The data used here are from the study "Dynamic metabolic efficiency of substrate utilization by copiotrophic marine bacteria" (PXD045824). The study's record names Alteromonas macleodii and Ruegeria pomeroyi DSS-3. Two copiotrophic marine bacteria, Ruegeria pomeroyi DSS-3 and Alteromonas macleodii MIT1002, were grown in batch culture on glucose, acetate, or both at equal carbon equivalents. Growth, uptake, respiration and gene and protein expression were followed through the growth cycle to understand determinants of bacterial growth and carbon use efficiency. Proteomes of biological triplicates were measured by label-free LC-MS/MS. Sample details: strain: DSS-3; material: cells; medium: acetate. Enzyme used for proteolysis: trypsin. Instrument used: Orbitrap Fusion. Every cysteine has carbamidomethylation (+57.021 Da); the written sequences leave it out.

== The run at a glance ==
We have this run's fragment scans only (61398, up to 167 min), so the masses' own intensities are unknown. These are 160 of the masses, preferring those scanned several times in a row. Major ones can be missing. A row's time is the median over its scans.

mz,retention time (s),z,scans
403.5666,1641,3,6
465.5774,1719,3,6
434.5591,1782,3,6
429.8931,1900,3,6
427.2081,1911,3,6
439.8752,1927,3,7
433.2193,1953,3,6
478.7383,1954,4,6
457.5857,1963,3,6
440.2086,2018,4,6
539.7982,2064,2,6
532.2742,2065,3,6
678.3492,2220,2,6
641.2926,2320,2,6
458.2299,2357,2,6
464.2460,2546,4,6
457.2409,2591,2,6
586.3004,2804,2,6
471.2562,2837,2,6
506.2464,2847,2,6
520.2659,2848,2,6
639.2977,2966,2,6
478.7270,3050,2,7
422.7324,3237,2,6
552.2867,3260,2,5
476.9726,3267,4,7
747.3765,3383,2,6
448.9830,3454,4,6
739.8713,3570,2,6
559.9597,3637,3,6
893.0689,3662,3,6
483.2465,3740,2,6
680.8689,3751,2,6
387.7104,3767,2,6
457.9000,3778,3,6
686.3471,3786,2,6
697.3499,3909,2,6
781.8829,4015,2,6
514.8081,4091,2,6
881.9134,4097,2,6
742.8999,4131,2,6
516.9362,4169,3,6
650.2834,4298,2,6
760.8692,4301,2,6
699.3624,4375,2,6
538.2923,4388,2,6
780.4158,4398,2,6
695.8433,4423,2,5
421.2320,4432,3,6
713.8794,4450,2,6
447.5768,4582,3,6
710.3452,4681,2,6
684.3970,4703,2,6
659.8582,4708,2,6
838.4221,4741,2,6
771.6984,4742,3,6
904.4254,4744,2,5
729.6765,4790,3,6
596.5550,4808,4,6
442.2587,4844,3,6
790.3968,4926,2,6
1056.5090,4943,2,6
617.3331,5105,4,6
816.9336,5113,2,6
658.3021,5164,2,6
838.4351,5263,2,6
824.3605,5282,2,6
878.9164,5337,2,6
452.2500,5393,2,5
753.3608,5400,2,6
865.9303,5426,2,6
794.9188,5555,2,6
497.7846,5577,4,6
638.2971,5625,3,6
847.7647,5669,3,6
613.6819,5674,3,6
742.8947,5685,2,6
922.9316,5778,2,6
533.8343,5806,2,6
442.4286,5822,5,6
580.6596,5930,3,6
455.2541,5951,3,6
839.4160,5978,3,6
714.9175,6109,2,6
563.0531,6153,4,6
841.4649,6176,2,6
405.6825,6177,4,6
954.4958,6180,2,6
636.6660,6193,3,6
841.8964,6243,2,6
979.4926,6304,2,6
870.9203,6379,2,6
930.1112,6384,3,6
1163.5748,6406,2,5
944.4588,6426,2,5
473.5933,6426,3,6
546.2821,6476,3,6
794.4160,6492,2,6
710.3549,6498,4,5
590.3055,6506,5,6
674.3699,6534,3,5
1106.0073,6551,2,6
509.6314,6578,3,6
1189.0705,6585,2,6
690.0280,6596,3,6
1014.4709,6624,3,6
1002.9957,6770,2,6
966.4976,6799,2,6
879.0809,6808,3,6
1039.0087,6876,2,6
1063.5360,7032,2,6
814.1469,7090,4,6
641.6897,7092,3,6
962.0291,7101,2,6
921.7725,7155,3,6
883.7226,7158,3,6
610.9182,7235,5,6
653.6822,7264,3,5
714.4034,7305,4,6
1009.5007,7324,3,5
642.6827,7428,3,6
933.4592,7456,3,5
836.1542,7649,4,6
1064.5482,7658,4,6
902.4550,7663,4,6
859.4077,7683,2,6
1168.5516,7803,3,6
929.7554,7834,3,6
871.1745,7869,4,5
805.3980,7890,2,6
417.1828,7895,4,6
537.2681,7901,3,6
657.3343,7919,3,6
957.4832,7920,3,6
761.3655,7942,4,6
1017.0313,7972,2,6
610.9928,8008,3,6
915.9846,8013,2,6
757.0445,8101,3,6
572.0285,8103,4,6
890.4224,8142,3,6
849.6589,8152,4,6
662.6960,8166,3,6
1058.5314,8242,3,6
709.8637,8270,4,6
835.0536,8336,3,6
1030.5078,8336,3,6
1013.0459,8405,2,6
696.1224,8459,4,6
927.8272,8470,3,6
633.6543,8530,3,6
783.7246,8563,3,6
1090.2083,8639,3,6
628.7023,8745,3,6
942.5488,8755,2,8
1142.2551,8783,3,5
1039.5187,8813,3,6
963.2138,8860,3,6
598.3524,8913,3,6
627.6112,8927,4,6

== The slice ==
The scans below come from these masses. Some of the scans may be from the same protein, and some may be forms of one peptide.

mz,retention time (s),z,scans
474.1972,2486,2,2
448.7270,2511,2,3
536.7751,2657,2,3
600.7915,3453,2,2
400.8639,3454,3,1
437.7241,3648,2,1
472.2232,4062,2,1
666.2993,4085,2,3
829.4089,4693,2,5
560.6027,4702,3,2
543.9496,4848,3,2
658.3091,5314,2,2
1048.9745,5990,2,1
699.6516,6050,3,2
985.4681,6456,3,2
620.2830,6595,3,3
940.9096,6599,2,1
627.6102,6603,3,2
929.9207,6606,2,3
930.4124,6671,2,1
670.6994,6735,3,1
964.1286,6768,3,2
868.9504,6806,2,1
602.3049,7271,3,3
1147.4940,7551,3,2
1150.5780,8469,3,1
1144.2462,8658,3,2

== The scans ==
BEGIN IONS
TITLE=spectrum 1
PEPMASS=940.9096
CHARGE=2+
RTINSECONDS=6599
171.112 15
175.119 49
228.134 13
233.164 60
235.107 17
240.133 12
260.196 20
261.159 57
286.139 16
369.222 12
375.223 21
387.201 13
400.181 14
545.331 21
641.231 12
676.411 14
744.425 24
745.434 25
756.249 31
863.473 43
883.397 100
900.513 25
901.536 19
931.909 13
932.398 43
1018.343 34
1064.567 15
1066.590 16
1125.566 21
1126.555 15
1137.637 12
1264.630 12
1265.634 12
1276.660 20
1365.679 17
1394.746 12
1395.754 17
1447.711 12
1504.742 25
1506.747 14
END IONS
Potential peptides: unassigned

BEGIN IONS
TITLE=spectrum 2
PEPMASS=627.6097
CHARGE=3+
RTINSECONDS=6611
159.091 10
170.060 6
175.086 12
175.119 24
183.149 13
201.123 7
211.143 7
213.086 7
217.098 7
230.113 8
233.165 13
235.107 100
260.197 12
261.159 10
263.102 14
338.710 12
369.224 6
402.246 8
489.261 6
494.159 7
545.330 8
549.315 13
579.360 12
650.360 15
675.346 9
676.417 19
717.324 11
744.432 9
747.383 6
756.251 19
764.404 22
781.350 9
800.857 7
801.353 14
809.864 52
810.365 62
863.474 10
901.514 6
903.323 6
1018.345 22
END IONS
Potential peptides:
#1 DFGGAGNDFDVNTFNLR + a sodium ion in place of a proton (+21.982 Da) (site open) (confidence 0.90)
Protein: Outer membrane protein, putative (SPO2133, Q5LRJ4)
Peak labels: y1+ (175.119), a2+ (235.107), b2+ (263.102), y3+ (402.246), y4+ (549.315), y5+ (650.360), y12++ (717.324), y6-NH3+ (747.383), b8+ (756.251), y6+ (764.404), y14++ (781.350), y15-H2O++ (800.857), y15-NH3++ (801.353), y15++ (809.864), y15++ iso1 (810.365), y7+ (863.474), b9+ (903.323), b10+ (1018.345)

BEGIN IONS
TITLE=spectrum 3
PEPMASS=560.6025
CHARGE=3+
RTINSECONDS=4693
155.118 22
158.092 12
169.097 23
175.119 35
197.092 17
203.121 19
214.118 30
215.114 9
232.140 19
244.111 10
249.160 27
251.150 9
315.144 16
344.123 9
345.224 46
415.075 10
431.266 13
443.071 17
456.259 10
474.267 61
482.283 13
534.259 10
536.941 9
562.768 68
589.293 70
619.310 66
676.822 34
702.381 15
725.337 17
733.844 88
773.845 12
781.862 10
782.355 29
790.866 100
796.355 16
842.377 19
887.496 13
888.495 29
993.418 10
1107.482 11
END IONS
Potential peptides: no peptide assigned

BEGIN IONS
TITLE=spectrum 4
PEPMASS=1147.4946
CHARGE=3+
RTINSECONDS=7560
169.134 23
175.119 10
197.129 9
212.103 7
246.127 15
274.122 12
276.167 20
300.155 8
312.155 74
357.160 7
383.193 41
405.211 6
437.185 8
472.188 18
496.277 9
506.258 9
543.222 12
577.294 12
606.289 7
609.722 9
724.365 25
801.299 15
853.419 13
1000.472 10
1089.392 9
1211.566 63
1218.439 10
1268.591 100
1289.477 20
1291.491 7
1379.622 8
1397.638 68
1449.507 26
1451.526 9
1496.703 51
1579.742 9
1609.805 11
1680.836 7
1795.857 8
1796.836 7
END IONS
Potential peptides:
#1 CIYCGFCQEACPVDAIVEGPNFEFATETR (confidence 0.99)
Protein: NADH-quinone oxidoreductase subunit I (nuoI, Q5LPS9)
Peak labels: PV-CO internal (169.134), y1+ (175.119), PV internal (197.129), PN internal (212.103), a2+ (246.127), b2+ (274.122), y2+ (276.167), DAI internal (300.155), PVD internal (312.155), CPV internal (357.160), PVDA internal (383.193), y3+ (405.211), b3+ (437.185), CPVD internal (472.188), PVDAI internal (496.277), y4+ (506.258), y5+ (577.294), y10++ (606.289), y6+ (724.365), b6+ (801.299), y7+ (853.419), y8+ (1000.472), b8+ (1089.392), y10+ (1211.566), b9+ (1218.439), y11+ (1268.591), b10+ (1289.477), y12-H2O+ (1379.622), y12+ (1397.638), b11+ (1449.507), y13+ (1496.703), y14+ (1609.805), y15+ (1680.836), y16+ (1795.857)

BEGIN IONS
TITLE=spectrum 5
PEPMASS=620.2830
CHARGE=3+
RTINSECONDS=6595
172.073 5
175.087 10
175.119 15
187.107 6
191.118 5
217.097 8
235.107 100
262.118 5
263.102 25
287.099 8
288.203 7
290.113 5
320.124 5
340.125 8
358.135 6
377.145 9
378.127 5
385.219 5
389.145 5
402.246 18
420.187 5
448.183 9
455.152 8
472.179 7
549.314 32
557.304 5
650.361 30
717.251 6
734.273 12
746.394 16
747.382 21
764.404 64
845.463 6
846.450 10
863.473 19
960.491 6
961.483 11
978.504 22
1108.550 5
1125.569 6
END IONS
Relative to scan 2, the neutral mass is about 21.98 Da lighter. The peaks in common include that scan's b2+, y1+, y3+, y4+, y5+, y6+ and y7+. Moved by the same mass: scan 2's b8+ to 734.273.
Potential peptides:
#1 DFGGAGNDFDVNTFNLR (confidence 0.99)
Protein: Outer membrane protein, putative (SPO2133, Q5LRJ4)
Peak labels: GN internal (172.073), y1+ (175.119), a2+ (235.107), FN internal (262.118), b2+ (263.102), GND internal (287.099), y2+ (288.203), b3+ (320.124), AGND internal (358.135), b4+ (377.145), DFD internal (378.127), y3-NH3+ (385.219), y3+ (402.246), a5+ (420.187), b5+ (448.183), y4+ (549.314), y5+ (650.361), b8-NH3+ (717.251), b8+ (734.273), y6-H2O+ (746.394), y6-NH3+ (747.382), y6+ (764.404), y7-H2O+ (845.463), y7-NH3+ (846.450), y7+ (863.473), y8-H2O+ (960.491), y8+ (978.504), y9-NH3+ (1108.550), y9+ (1125.569)

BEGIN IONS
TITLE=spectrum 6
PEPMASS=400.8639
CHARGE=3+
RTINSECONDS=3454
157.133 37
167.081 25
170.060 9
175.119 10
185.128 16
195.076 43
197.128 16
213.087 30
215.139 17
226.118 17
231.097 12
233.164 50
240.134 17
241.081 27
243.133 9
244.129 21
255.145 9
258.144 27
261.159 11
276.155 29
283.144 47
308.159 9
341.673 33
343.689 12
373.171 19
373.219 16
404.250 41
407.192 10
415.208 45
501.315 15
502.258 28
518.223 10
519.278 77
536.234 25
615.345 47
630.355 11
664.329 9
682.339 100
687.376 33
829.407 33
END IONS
Potential peptides:
#1 EELFYDKEK (confidence 0.99)
Protein: NADH-quinone oxidoreductase subunit I (nuoI, Q5LPS9)
Peak labels: EL-CO internal (215.139), a2+ (231.097), LF-CO internal (233.164), b2-H2O+ (241.081), EL internal (243.133), DK internal (244.129), y2-H2O+ (258.144), LF internal (261.159), y2+ (276.155), y5++ (341.673), DKE internal (373.171), y3+ (404.250), YDK internal (407.192), y6++ (415.208), y4+ (519.278), YDKE internal (536.234), y5-H2O+ (664.329), y5+ (682.339), y6+ (829.407)

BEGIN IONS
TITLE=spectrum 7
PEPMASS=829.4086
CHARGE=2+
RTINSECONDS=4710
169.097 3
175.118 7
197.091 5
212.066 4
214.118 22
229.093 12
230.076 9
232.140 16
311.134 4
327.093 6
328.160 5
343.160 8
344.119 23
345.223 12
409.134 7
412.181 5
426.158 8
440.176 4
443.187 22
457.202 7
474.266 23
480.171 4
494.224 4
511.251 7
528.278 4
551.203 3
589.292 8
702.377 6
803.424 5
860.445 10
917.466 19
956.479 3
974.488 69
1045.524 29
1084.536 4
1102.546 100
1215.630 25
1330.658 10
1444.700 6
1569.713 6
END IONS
Potential peptides:
#1 VNNDLGAGGGTLDEIGR (confidence 0.99)
Protein: Outer membrane protein, putative (SPO2133, Q5LRJ4)
Peak labels: y1+ (175.118), b2-NH3+ (197.091), b2+ (214.118), NN internal (229.093), ND internal (230.076), y2+ (232.140), b3-NH3+ (311.134), b3+ (328.160), NDL internal (343.160), NND internal (344.119), y3+ (345.223), b4-NH3+ (426.158), b4+ (443.187), NNDL internal (457.202), y4+ (474.266), y5+ (589.292), y6+ (702.377), y7+ (803.424), y8+ (860.445), y9+ (917.466), y10-H2O+ (956.479), y10+ (974.488), y11+ (1045.524), y12-H2O+ (1084.536), y12+ (1102.546), y13+ (1215.630), y14+ (1330.658), y15+ (1444.700)

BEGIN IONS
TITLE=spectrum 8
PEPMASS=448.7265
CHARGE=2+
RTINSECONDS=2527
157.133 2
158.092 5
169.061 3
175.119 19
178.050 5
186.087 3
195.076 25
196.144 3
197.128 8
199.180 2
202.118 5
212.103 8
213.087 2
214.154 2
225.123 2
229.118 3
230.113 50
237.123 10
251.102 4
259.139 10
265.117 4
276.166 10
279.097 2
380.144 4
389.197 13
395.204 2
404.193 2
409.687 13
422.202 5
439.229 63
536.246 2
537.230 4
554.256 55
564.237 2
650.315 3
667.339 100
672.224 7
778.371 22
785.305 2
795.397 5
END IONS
Potential peptides:
#1 TQIDYTR (confidence 0.99)
Protein: NADH-quinone oxidoreductase subunit I (nuoI, Q5LPS9)
Peak labels: y1-NH3+ (158.092), y1+ (175.119), a2+ (202.118), b2-H2O+ (212.103), b2-NH3+ (213.087), ID internal (229.118), b2+ (230.113), YT-CO internal (237.123), DY-CO internal (251.102), y2-NH3+ (259.139), YT internal (265.117), y2+ (276.166), DY internal (279.097), DYT internal (380.144), y6-H2O++ (389.197), y3-NH3+ (422.202), y3+ (439.229), y4-H2O+ (536.246), y4-NH3+ (537.230), y4+ (554.256), y5-NH3+ (650.315), y5+ (667.339), y6-NH3+ (778.371), y6+ (795.397)

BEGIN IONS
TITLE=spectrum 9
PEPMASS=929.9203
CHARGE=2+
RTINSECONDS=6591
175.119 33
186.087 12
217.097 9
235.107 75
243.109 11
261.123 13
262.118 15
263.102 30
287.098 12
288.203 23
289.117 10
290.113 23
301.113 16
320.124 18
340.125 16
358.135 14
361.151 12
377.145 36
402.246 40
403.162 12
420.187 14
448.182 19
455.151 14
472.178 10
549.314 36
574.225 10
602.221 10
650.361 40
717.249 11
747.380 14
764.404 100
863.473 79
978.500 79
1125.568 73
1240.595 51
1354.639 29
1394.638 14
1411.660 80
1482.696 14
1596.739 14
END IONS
Same neutral mass as scan 5, at another charge and at about the same time. Recurring here: scan 5's y2+, y3+, y4+, y5+, y6+, y7+, y8+ and y9+.
Potential peptides:
#1 DFGGAGNDFDVNTFNLR (confidence 0.99)
Protein: Outer membrane protein, putative (SPO2133, Q5LRJ4)
Peak labels: y1+ (175.119), GGA internal (186.087), a2+ (235.107), AGN internal (243.109), FN internal (262.118), b2+ (263.102), GND internal (287.098), y2+ (288.203), b3+ (320.124), AGND internal (358.135), b4+ (377.145), y3+ (402.246), a5+ (420.187), b5+ (448.182), y4+ (549.314), b7-NH3+ (602.221), y5+ (650.361), b8-NH3+ (717.249), y6-NH3+ (747.380), y6+ (764.404), y7+ (863.473), y8+ (978.500), y9+ (1125.568), y10+ (1240.595), y11+ (1354.639), y12-NH3+ (1394.638), y12+ (1411.660), y13+ (1482.696), y15+ (1596.739)

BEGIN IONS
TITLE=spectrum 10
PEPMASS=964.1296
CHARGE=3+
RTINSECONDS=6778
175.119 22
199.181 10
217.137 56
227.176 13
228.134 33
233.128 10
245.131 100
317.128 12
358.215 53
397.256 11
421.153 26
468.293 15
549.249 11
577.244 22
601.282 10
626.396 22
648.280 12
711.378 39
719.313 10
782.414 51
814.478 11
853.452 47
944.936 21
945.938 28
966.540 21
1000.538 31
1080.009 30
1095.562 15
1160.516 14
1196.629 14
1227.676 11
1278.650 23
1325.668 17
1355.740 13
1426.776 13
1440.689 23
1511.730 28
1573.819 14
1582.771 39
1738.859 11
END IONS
Potential peptides:
#1 MLILTCPYCGVAADETELAAGGEAHLK (confidence 0.99)
Protein: Sarcosine oxidase, delta subunit family (SPO2346, Q5LQY6)
Peak labels: LI-CO internal (199.181), a2+ (217.137), LI internal (227.176), GVA internal (228.134), b2+ (245.131), CGV internal (317.128), b3+ (358.215), y3+ (397.256), CPY internal (421.153), y4+ (468.293), PYCGV internal (577.244), PYCGVA internal (648.280), y7+ (711.378), y8+ (782.414), y9+ (853.452), y10+ (966.540), y21++ (1080.009), y12+ (1196.629), y13+ (1325.668), y14+ (1440.689), y15+ (1511.730), y16+ (1582.771), y18+ (1738.859)

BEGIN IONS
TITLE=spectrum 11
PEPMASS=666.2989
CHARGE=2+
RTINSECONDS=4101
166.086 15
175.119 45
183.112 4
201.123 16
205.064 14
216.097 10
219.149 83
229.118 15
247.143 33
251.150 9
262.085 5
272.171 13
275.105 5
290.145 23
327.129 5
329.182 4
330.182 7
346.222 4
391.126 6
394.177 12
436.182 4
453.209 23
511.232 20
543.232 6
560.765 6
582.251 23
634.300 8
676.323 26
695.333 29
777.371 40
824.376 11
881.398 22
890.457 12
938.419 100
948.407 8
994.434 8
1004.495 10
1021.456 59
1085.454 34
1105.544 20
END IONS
Potential peptides:
#1 FVM(ox)GGELEYDR (confidence 0.99)
Protein: Outer membrane protein, putative (SPO2133, Q5LRJ4)
Peak labels: y1+ (175.119), M(ox)G internal (205.064), a2+ (219.149), b2+ (247.143), M(ox)GG internal (262.085), y2+ (290.145), b3-CH4SO+ (330.182), M(ox)GGE internal (391.126), b3+ (394.177), y3-NH3+ (436.182), y3+ (453.209), y9-CH4SO++ (511.232), y9++ (543.232), y4+ (582.251), p-CH4SO++ (634.300), y5+ (695.333), y6+ (824.376), y7+ (881.398), y8+ (938.419), y9-CH4SO+ (1021.456), y9+ (1085.454)

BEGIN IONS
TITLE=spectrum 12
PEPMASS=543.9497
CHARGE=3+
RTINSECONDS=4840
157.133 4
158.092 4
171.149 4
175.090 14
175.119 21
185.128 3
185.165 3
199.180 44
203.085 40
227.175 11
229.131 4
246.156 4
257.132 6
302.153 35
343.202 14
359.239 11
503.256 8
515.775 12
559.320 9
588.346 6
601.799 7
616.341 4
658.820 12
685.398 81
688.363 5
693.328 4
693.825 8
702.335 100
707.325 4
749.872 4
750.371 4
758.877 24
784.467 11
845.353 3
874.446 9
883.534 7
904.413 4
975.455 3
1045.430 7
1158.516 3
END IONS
Potential peptides:
#1 LLSNGDRWEAEIAR (confidence 0.99)
Protein: NADH-quinone oxidoreductase subunit I (nuoI, Q5LPS9)
Peak labels: IA-CO internal (157.133), y1-NH3+ (158.092), y1+ (175.119), IA internal (185.128), a2+ (199.180), b2+ (227.175), y2-NH3+ (229.131), y2+ (246.156), y3+ (359.239), y8++ (515.775), y5+ (559.320), y10++ (601.799), y11++ (658.820), y6+ (688.363), y12-H2O++ (693.328), y12-NH3++ (693.825), y12++ (702.335), y13-H2O++ (749.872), y13-NH3++ (750.371), y13++ (758.877), y7+ (874.446)
Likely also present: AMVVPGSGLVR, 2+, precursor 543.31. Ions: b2+ (203.085), b3+ (302.153), y6+ (588.346), y7+ (685.398), y8+ (784.467), y9+ (883.534)

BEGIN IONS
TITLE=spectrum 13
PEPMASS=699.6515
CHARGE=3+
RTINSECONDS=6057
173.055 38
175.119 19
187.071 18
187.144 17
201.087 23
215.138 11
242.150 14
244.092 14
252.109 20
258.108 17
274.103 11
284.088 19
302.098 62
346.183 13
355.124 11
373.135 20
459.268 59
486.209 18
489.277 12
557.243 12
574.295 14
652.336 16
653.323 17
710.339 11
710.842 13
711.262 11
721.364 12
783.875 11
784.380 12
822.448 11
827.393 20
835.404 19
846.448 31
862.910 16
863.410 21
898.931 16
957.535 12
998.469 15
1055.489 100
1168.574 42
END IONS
Potential peptides:
#1 DGEAASFGGHIGYNFDLGNR (confidence 0.99)
Protein: Outer membrane protein, putative (SPO2133, Q5LRJ4)
Peak labels: b2+ (173.055), y1+ (175.119), GE internal (187.071), EA internal (201.087), GGH internal (252.109), GEA internal (258.108), a3+ (274.103), b3-H2O+ (284.088), b3+ (302.098), y3+ (346.183), b4-H2O+ (355.124), b4+ (373.135), y4+ (459.268), y5+ (574.295), y11++ (653.323), y13++ (710.339), y13++ iso1 (710.842), y6+ (721.364), y14++ (783.875), y14++ iso1 (784.380), y15++ (827.393), y7+ (835.404), y16++ (862.910), y16++ iso1 (863.410), y8+ (998.469), y9+ (1055.489), y10+ (1168.574)

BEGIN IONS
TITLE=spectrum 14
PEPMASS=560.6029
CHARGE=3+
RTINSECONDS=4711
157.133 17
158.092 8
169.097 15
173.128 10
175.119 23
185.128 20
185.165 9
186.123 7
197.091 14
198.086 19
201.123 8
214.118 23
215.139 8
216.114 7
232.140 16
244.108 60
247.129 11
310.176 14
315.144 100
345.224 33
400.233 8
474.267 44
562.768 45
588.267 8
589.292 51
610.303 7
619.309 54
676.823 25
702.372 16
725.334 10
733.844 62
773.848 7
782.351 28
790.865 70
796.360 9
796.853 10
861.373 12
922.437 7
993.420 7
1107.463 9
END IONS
Potential peptides: no confident match

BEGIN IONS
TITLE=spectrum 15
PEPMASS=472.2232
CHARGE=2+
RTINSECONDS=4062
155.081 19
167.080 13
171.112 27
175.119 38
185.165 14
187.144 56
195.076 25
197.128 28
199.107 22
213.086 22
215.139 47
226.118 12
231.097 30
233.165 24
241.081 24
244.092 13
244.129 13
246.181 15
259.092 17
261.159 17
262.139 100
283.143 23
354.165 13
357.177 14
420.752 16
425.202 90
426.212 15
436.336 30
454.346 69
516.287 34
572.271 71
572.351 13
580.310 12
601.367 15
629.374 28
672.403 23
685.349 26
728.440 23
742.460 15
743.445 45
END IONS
Compared with scan 6, the neutral mass is about 257.14 Da lighter. Shifted by that mass: that scan's y4+ to 262.139 (y2+ here), y5+ to 425.202 (y3+ here), y6+ to 572.271 (y4+ here).
Potential peptides:
#1 EELFYDK (confidence 0.98)
Protein: NADH-quinone oxidoreductase subunit I (nuoI, Q5LPS9)
Peak labels: a2+ (231.097), b2-H2O+ (241.081), y2-H2O+ (244.129), b2+ (259.092), y2+ (262.139), b3-H2O+ (354.165), y3+ (425.202), y4+ (572.271), y5+ (685.349)

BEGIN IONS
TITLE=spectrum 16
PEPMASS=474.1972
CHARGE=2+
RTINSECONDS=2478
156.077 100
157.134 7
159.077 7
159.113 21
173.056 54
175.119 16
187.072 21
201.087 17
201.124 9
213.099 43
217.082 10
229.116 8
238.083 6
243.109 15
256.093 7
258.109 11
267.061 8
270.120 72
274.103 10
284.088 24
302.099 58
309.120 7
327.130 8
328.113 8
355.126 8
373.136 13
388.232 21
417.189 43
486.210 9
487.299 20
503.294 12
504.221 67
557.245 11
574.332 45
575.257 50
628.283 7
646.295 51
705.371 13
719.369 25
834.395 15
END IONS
Against scan 13, the neutral mass is about 1149.55 Da lighter. The peaks in common include that scan's b2+, b3+ and b4+.
Potential peptides:
#1 DGEAASFGGH (confidence 0.99)
Protein: Outer membrane protein, putative (SPO2133, Q5LRJ4)
Peak labels: y1+ (156.077), AS internal (159.077), b2+ (173.056), GE internal (187.072), EA internal (201.087), y2+ (213.099), GEA internal (258.109), y3+ (270.120), a3+ (274.103), b3-H2O+ (284.088), b3+ (302.099), b4-H2O+ (355.126), b4+ (373.136), y4+ (417.189), y5-H2O+ (486.210), y5+ (504.221), y6-H2O+ (557.245), y6+ (575.257), y7-H2O+ (628.283), y7+ (646.295)

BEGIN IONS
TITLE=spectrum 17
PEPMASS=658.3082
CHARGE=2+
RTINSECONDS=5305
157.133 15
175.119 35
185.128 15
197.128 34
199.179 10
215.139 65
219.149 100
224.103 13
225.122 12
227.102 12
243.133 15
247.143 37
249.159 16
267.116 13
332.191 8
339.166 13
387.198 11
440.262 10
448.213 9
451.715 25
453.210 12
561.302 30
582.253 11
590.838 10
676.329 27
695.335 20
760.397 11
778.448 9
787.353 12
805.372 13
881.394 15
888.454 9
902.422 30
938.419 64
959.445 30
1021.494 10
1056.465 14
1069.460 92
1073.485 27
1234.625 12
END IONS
Against scan 11, the neutral mass is about 15.98 Da lighter. Recurring here: that scan's b2+, y1+, y3+, y4+, y5+, y7+ and y8+. Moved by the same mass: scan 11's y9+ to 1069.460.
Potential peptides:
#1 FVMGGELEYDR (confidence 0.90)
Protein: Outer membrane protein, putative (SPO2133, Q5LRJ4)
Peak labels: y1+ (175.119), EL-CO internal (215.139), a2+ (219.149), EL-H2O internal (225.122), EL internal (243.133), b2+ (247.143), y5-H2O++ (339.166), y3+ (453.210), y4+ (582.253), y5+ (695.335), y7+ (881.394), y8+ (938.419), y9+ (1069.460)

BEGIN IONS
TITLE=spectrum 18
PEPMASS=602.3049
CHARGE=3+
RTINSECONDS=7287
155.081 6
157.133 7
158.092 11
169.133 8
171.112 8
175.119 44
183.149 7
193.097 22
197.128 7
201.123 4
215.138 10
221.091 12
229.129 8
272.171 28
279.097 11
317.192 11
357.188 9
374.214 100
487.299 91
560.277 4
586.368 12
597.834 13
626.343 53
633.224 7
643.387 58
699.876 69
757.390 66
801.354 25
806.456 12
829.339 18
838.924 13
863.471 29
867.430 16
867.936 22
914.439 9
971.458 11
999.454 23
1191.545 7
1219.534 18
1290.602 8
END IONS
Potential peptides: none found

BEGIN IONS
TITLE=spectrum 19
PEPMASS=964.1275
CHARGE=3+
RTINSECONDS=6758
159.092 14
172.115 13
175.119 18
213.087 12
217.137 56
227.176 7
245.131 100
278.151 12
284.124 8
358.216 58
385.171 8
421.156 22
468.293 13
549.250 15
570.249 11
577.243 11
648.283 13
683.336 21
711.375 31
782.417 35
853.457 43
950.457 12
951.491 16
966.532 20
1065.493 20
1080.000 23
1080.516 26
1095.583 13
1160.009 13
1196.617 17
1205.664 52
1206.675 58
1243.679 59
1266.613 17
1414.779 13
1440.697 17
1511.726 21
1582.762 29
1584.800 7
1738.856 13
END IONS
Same precursor as scan 10 and at about the same time. The peaks in common include that scan's y9+, y10+, y12+, y14+, y15+, y16+, y18+ and y21++.
Potential peptides:
#1 MLILTCPYCGVAADETELAAGGEAHLK (confidence 0.99)
Protein: Sarcosine oxidase, delta subunit family (SPO2346, Q5LQY6)
Peak labels: a2+ (217.137), LI internal (227.176), b2+ (245.131), b3+ (358.216), CPY internal (421.156), y4+ (468.293), PYCGV internal (577.243), PYCGVA internal (648.283), y7+ (711.375), y8+ (782.417), y9+ (853.457), y10+ (966.532), y21++ (1080.000), y11+ (1095.583), y22++ (1160.009), y12+ (1196.617), y14+ (1440.697), y15+ (1511.726), y16+ (1582.762), y18+ (1738.856)

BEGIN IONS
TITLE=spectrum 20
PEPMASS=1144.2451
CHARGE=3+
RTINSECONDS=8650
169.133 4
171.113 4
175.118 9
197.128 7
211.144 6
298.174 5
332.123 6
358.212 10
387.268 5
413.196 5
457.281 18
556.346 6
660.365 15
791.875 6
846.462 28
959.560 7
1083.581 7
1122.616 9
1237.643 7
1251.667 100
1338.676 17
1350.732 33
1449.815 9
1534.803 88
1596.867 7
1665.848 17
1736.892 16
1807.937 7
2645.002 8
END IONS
Potential peptides:
#1 ATSTFGNENGLVYGLGLAMPVTDYLSVSGEVLR (confidence 0.90)
Protein: Outer membrane protein, putative (SPO2133, Q5LRJ4)
Peak labels: PV-CO internal (169.133), GL internal (171.113), y1+ (175.118), PV internal (197.128), PVT internal (298.174), y3+ (387.268), y6+ (660.365), y8+ (846.462), y9+ (959.560), y10+ (1122.616), y11+ (1237.643), y12+ (1338.676), y14+ (1534.803), y15+ (1665.848), y16+ (1736.892)

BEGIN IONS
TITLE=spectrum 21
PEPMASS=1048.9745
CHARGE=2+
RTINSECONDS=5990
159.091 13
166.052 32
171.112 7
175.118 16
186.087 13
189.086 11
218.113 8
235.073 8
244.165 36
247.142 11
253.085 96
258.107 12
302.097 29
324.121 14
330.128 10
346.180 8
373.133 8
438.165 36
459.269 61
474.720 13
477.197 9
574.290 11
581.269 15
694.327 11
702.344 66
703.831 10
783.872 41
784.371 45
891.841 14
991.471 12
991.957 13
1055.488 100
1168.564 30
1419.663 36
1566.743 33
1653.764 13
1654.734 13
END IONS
Same neutral mass as scan 13, at another charge. Recurring here: scan 13's b4+, y1+, y3+, y4+, y5+, y9+, y10+ and y14++.
Potential peptides:
#1 DGEAASFGGHIGYNFDLGNR (confidence 0.99)
Protein: Outer membrane protein, putative (SPO2133, Q5LRJ4)
Peak labels: IG internal (171.112), y1+ (175.118), GEA internal (258.107), b3+ (302.097), y3+ (346.180), b4+ (373.133), y4+ (459.269), y5+ (574.290), y14++ (783.872), y14++ iso1 (784.371), y19++ (991.471), y9+ (1055.488), y10+ (1168.564), y13+ (1419.663), y14+ (1566.743), y15+ (1653.764)

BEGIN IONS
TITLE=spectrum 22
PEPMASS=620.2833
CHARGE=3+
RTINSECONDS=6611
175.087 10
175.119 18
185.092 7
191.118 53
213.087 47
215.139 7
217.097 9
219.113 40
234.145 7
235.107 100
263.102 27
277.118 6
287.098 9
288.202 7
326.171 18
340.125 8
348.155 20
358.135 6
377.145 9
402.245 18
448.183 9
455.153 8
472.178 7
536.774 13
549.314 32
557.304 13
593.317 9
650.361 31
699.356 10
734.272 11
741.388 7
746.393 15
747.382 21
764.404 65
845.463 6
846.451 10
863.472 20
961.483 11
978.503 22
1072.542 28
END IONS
The same precursor as scan 5 and at about the same time. The peaks in common include scan 5's y1+, y2+, y3+, y4+, y5+, y6+, y7+ and y8+.
Potential peptides:
#1 DFGGAGNDFDVNTFNLR (confidence 0.99)
Protein: Outer membrane protein, putative (SPO2133, Q5LRJ4)
Peak labels: y1+ (175.119), a2+ (235.107), b2+ (263.102), GND internal (287.098), y2+ (288.202), AGND internal (358.135), b4+ (377.145), y3+ (402.245), b5+ (448.183), y4+ (549.314), y5+ (650.361), b8+ (734.272), y6-H2O+ (746.393), y6-NH3+ (747.382), y6+ (764.404), y7-H2O+ (845.463), y7-NH3+ (846.451), y7+ (863.472), y8+ (978.503)

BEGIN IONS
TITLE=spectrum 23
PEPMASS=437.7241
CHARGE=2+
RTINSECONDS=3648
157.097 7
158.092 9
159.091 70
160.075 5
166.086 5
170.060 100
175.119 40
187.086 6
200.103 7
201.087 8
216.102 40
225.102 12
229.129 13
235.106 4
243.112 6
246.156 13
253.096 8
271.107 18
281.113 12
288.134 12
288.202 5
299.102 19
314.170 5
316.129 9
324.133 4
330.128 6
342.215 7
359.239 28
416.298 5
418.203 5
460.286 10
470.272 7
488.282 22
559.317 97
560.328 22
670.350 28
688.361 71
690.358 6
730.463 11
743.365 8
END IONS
Compared with scan 12, this peptide measures about 755.39 Da lighter. The peaks in common include that scan's y1+, y2+, y3+, y5+ and y6+.
Potential peptides:
#1 WEAEIAR (confidence 0.99)
Protein: NADH-quinone oxidoreductase subunit I (nuoI, Q5LPS9)
Peak labels: y1-NH3+ (158.092), imm W (159.091), y1+ (175.119), EA internal (201.087), y2-NH3+ (229.129), y2+ (246.156), a2+ (288.134), AEI internal (314.170), b2+ (316.129), EAE internal (330.128), y3-NH3+ (342.215), y3+ (359.239), y4-H2O+ (470.272), y4+ (488.282), y5+ (559.317), y6-H2O+ (670.350), y6+ (688.361)

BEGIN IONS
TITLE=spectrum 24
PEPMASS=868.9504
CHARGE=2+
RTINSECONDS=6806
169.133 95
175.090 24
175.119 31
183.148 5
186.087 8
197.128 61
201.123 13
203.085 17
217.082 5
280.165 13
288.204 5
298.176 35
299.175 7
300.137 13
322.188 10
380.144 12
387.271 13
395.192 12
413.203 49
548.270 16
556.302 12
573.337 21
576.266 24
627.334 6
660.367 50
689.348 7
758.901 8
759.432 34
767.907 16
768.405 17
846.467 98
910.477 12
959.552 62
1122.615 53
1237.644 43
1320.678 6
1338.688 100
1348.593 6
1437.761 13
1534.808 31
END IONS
Relative to scan 20, this peptide measures about 1693.83 Da lighter. The peaks in common include that scan's y3+, y6+, y8+, y9+, y10+, y11+, y12+ and y14+.
Potential peptides:
#1 AMPVTDYLSVSGEVLR (confidence 0.99)
Protein: Outer membrane protein, putative (SPO2133, Q5LRJ4)
Peak labels: PV-CO internal (169.133), a2+ (175.090), y1+ (175.119), PV internal (197.128), VT internal (201.123), b2+ (203.085), TD internal (217.082), PVT-H2O internal (280.165), y2+ (288.204), PVT internal (298.176), b3+ (300.137), TDY internal (380.144), y3+ (387.271), PVTD internal (413.203), y5+ (573.337), PVTDY internal (576.266), y6+ (660.367), PVTDYL internal (689.348), y14-H2O++ (758.901), y7+ (759.432), y14++ (767.907), y14++ iso1 (768.405), y8+ (846.467), y9+ (959.552), y10+ (1122.615), y11+ (1237.644), y12-H2O+ (1320.678), y12+ (1338.688), y13+ (1437.761), y14+ (1534.808)

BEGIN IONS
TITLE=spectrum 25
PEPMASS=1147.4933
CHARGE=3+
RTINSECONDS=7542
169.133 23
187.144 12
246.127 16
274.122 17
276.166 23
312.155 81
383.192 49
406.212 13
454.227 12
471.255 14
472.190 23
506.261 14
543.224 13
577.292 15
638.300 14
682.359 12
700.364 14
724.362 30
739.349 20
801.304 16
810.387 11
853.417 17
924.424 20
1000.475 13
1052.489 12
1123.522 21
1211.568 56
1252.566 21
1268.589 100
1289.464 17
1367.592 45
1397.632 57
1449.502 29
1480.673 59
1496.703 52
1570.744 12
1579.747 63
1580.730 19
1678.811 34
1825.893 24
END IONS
Same precursor as scan 4 and at about the same time. Shared peaks include that scan's y4+, y5+, y6+, y8+, y10+, y11+, y12+ and y13+.
Potential peptides:
#1 CIYCGFCQEACPVDAIVEGPNFEFATETR (confidence 0.99)
Protein: NADH-quinone oxidoreductase subunit I (nuoI, Q5LPS9)
Peak labels: a2+ (246.127), b2+ (274.122), y2+ (276.166), PVD internal (312.155), PVDA internal (383.192), y4+ (506.261), y5+ (577.292), y6+ (724.362), b6+ (801.304), y8+ (1000.475), y10+ (1211.568), y11+ (1268.589), b10+ (1289.464), y12+ (1397.632), b11+ (1449.502), y13+ (1496.703)

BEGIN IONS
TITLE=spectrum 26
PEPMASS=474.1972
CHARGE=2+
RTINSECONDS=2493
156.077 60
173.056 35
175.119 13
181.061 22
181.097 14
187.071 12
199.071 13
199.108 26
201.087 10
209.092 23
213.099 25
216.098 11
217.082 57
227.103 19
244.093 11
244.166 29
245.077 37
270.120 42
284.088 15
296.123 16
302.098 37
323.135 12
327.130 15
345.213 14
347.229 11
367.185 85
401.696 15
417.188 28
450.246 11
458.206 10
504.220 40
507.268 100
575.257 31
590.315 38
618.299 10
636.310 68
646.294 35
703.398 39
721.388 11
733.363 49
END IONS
The same precursor as scan 16 and at about the same time. Shared peaks include that scan's b3+, y1+, y2+, y3+, y4+, y5+, y6+ and y7+.
Potential peptides:
#1 DGEAASFGGH (confidence 0.99)
Protein: Outer membrane protein, putative (SPO2133, Q5LRJ4)
Peak labels: y1+ (156.077), b2+ (173.056), y2+ (213.099), y3+ (270.120), b3-H2O+ (284.088), b3+ (302.098), y4+ (417.188), y5+ (504.220), y6+ (575.257), y7+ (646.294)

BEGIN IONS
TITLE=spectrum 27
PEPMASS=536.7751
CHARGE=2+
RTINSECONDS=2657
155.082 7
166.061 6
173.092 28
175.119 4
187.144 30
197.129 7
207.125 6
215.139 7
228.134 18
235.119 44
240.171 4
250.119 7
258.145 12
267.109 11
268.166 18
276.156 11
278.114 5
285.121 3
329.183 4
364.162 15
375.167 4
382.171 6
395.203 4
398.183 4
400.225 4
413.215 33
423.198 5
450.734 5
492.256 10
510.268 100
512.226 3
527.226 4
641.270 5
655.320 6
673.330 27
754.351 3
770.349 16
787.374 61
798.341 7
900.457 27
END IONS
Potential peptides:
#1 ATINYPHEK (confidence 0.99)
Protein: NADH-quinone oxidoreductase subunit I (nuoI, Q5LPS9)
Peak labels: b2-H2O+ (155.082), b2+ (173.092), TI-CO internal (187.144), TI-H2O internal (197.129), PH-CO internal (207.125), TI internal (215.139), IN internal (228.134), PH internal (235.119), NY-CO internal (250.119), y2-H2O+ (258.145), HE internal (267.109), b3-H2O+ (268.166), y2+ (276.156), NY internal (278.114), TIN internal (329.183), PHE internal (364.162), NYP internal (375.167), y3-H2O+ (395.203), YPH internal (398.183), y3+ (413.215), y7++ (450.734), y4-H2O+ (492.256), y4+ (510.268), NYPH internal (512.226), YPHE internal (527.226), y5-H2O+ (655.320), y5+ (673.330), y6-NH3+ (770.349), y6+ (787.374), y7+ (900.457)

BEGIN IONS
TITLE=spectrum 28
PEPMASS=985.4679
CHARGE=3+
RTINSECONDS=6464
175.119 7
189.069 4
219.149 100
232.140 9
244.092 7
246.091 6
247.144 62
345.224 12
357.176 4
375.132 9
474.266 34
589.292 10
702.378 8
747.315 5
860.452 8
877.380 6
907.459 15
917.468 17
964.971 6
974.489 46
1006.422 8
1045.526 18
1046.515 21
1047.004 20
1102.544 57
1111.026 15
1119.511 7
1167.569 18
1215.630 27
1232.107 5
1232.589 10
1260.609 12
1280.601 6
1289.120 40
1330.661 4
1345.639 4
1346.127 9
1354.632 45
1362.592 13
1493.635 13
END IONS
Relative to scan 7, this peptide measures about 1296.58 Da heavier. Recurring here: scan 7's y6+, y8+, y9+, y10+, y11+, y12+, y13+ and y14+.
Potential peptides:
#1 FVMGGELEYDRVNNDLGAGGGTLDEIGR (confidence 0.99)
Protein: Outer membrane protein, putative (SPO2133, Q5LRJ4)
Peak labels: y1+ (175.119), MG internal (189.069), a2+ (219.149), y2+ (232.140), GGE internal (244.092), MGG internal (246.091), b2+ (247.144), y3+ (345.224), GGEL internal (357.176), MGGE internal (375.132), y4+ (474.266), y5+ (589.292), y6+ (702.378), y8+ (860.452), y18++ (907.459), y9+ (917.468), y19++ (964.971), y10+ (974.489), y11+ (1045.526), y12+ (1102.544), y21++ (1111.026), y22++ (1167.569), y13+ (1215.630), y24++ (1260.609), y25-NH3++ (1280.601), y25++ (1289.120), y14+ (1330.661), y26-NH3++ (1346.127), y26++ (1354.632)

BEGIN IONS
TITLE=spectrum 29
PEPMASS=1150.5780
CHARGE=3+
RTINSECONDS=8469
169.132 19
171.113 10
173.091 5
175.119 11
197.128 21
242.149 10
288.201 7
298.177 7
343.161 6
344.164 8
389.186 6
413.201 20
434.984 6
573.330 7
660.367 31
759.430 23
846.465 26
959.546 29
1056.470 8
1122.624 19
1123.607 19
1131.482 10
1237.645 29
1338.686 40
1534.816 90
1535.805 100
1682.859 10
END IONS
Potential peptides:
#1 ATSTFGNENGLVYGLGLAM(ox)PVTDYLSVSGEVLR with an M+3 precursor (confidence 0.70)
#2 ATSTFGNEN(deam)GLVYGLGLAM(ox)PVTDYLSVSGEVLR with an M+2 precursor (confidence 0.15)
#3 something unlisted (confidence 0.15)
The extra dalton could be deamidation or an isotope peak.
Protein: Outer membrane protein, putative (SPO2133, Q5LRJ4)
Peak labels (top candidate): PV-CO internal (169.132), GL internal (171.113), b2+ (173.091), y1+ (175.119), PV internal (197.128), GLA internal (242.149), y2+ (288.201), PVT internal (298.177), b4-H2O+ (343.161), M(ox)PV internal (344.164), GLAM(ox) internal (389.186), PVTD internal (413.201), y5+ (573.330), y6+ (660.367), y7+ (759.430), y8+ (846.465), y9+ (959.546), y10+ (1122.624), y11+ (1237.645), y12+ (1338.686), y14+ (1534.816)

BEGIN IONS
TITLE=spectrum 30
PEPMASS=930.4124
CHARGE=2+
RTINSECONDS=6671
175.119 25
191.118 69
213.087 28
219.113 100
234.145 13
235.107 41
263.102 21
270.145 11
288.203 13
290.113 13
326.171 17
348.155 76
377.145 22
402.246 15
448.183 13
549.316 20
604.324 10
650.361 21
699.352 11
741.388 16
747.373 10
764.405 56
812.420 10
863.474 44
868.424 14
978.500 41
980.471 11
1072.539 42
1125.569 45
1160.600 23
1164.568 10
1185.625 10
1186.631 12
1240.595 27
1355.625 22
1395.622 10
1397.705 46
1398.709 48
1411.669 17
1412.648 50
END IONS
Relative to scan 22, this peptide measures about 0.98 Da heavier. Shared peaks include that scan's y1+, y2+, y3+, y4+, y5+, y6+, y7+ and y8+.
Potential peptides:
#1 DFGGAGN(deam)DFDVNTFNLR (confidence 0.99)
Protein: Outer membrane protein, putative (SPO2133, Q5LRJ4)
Peak labels: y1+ (175.119), a2+ (235.107), b2+ (263.102), y2+ (288.203), b4+ (377.145), y3+ (402.246), b5+ (448.183), y4+ (549.316), y5+ (650.361), y6-NH3+ (747.373), y6+ (764.405), y7+ (863.474), y8+ (978.500), y9+ (1125.569), y10+ (1240.595), y11+ (1355.625), y12-NH3+ (1395.622), y12+ (1412.648)

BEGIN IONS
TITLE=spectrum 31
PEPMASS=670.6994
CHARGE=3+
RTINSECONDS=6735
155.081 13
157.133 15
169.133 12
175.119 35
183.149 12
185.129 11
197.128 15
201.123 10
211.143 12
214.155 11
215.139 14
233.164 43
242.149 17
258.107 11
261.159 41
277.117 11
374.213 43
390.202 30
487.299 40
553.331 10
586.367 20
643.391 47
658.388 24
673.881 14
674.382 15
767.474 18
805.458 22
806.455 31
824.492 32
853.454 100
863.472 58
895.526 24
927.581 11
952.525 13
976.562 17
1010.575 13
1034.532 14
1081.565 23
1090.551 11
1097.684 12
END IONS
Potential peptides:
#1 VKAGYDFGPVLGYGVLGAAR (confidence 0.90)
Protein: Outer membrane protein, putative (SPO2133, Q5LRJ4)
Peak labels: y1+ (175.119), b2-NH3+ (211.143), LGA internal (242.149), y4+ (374.213), y5+ (487.299), y6+ (586.367), y7+ (643.391), y8+ (806.455), y9+ (863.472), y10+ (976.562), b10+ (1034.532)

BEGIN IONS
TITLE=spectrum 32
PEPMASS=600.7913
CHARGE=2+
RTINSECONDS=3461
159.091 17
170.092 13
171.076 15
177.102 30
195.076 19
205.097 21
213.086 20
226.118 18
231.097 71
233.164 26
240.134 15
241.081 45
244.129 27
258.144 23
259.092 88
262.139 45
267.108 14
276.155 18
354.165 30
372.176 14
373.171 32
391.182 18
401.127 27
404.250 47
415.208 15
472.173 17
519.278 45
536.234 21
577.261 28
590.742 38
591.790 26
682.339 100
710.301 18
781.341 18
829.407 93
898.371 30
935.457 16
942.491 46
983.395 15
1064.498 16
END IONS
Same neutral mass as scan 6, at another charge and at about the same time. Shared peaks include that scan's y2+, y3+, y4+, y5+, y6+ and y6++.
Potential peptides:
#1 EELFYDKEK (confidence 0.99)
Protein: NADH-quinone oxidoreductase subunit I (nuoI, Q5LPS9)
Peak labels: a2+ (231.097), b2-H2O+ (241.081), DK internal (244.129), y2-H2O+ (258.144), b2+ (259.092), y2+ (276.155), b3-H2O+ (354.165), b3+ (372.176), DKE internal (373.171), y3+ (404.250), y6++ (415.208), y4+ (519.278), YDKE internal (536.234), p-H2O++ (591.790), y5+ (682.339), y6+ (829.407), y7+ (942.491)

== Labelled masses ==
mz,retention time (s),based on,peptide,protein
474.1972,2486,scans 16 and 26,DGEAASFGGH,"Outer membrane protein, putative (Q5LRJ4)"
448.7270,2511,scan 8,TQIDYTR,nuoI
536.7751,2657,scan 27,ATINYPHEK,nuoI
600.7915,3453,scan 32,EELFYDKEK,nuoI
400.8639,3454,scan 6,EELFYDKEK,nuoI
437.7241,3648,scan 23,WEAEIAR,nuoI
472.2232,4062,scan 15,EELFYDK,nuoI
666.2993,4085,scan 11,FVM(ox)GGELEYDR,"Outer membrane protein, putative (Q5LRJ4)"
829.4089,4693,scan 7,VNNDLGAGGGTLDEIGR,"Outer membrane protein, putative (Q5LRJ4)"
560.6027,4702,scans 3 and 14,unknown,-
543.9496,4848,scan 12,LLSNGDRWEAEIAR,nuoI
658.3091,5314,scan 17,FVMGGELEYDR,"Outer membrane protein, putative (Q5LRJ4)"
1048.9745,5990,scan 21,DGEAASFGGHIGYNFDLGNR,"Outer membrane protein, putative (Q5LRJ4)"
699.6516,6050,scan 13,DGEAASFGGHIGYNFDLGNR,"Outer membrane protein, putative (Q5LRJ4)"
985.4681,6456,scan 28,FVMGGELEYDRVNNDLGAGGGTLDEIGR,"Outer membrane protein, putative (Q5LRJ4)"
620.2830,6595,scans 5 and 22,DFGGAGNDFDVNTFNLR,"Outer membrane protein, putative (Q5LRJ4)"
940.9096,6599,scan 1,unknown,-
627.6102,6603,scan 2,DFGGAGNDFDVNTFNLR with a sodium ion in place of a proton (+21.982 Da) (unlocalised),"Outer membrane protein, putative (Q5LRJ4)"
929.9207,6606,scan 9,DFGGAGNDFDVNTFNLR,"Outer membrane protein, putative (Q5LRJ4)"
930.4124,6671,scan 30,DFGGAGN(deam)DFDVNTFNLR,"Outer membrane protein, putative (Q5LRJ4)"
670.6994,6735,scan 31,VKAGYDFGPVLGYGVLGAAR,"Outer membrane protein, putative (Q5LRJ4)"
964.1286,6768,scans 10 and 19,MLILTCPYCGVAADETELAAGGEAHLK,"Sarcosine oxidase, delta subunit family (Q5LQY6)"
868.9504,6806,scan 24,AMPVTDYLSVSGEVLR,"Outer membrane protein, putative (Q5LRJ4)"
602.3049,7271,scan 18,unknown,-
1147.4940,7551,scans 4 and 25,CIYCGFCQEACPVDAIVEGPNFEFATETR,nuoI
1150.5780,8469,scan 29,ATSTFGNENGLVYGLGLAM(ox)PVTDYLSVSGEVLR with an M+3 precursor (uncertain),"Outer membrane protein, putative (Q5LRJ4)"
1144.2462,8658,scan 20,ATSTFGNENGLVYGLGLAMPVTDYLSVSGEVLR,"Outer membrane protein, putative (Q5LRJ4)"

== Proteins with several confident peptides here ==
- Scans 2, 5, 7, 9, 11, 13, 16, 17, 20, 21, 22, 24, 26, 28, 29, 30 and 31: 9 peptides of Outer membrane protein, putative (SPO2133, Q5LRJ4). These scans cover residues 50-97, 100-152 and 157-173 of its 178 residues.
- Scans 4, 6, 8, 12, 15, 23, 25, 27 and 32: 7 peptides of NADH-quinone oxidoreductase subunit I (nuoI, Q5LPS9). These scans cover residues 2-8, 34-42 and 104-155 of its 164 residues.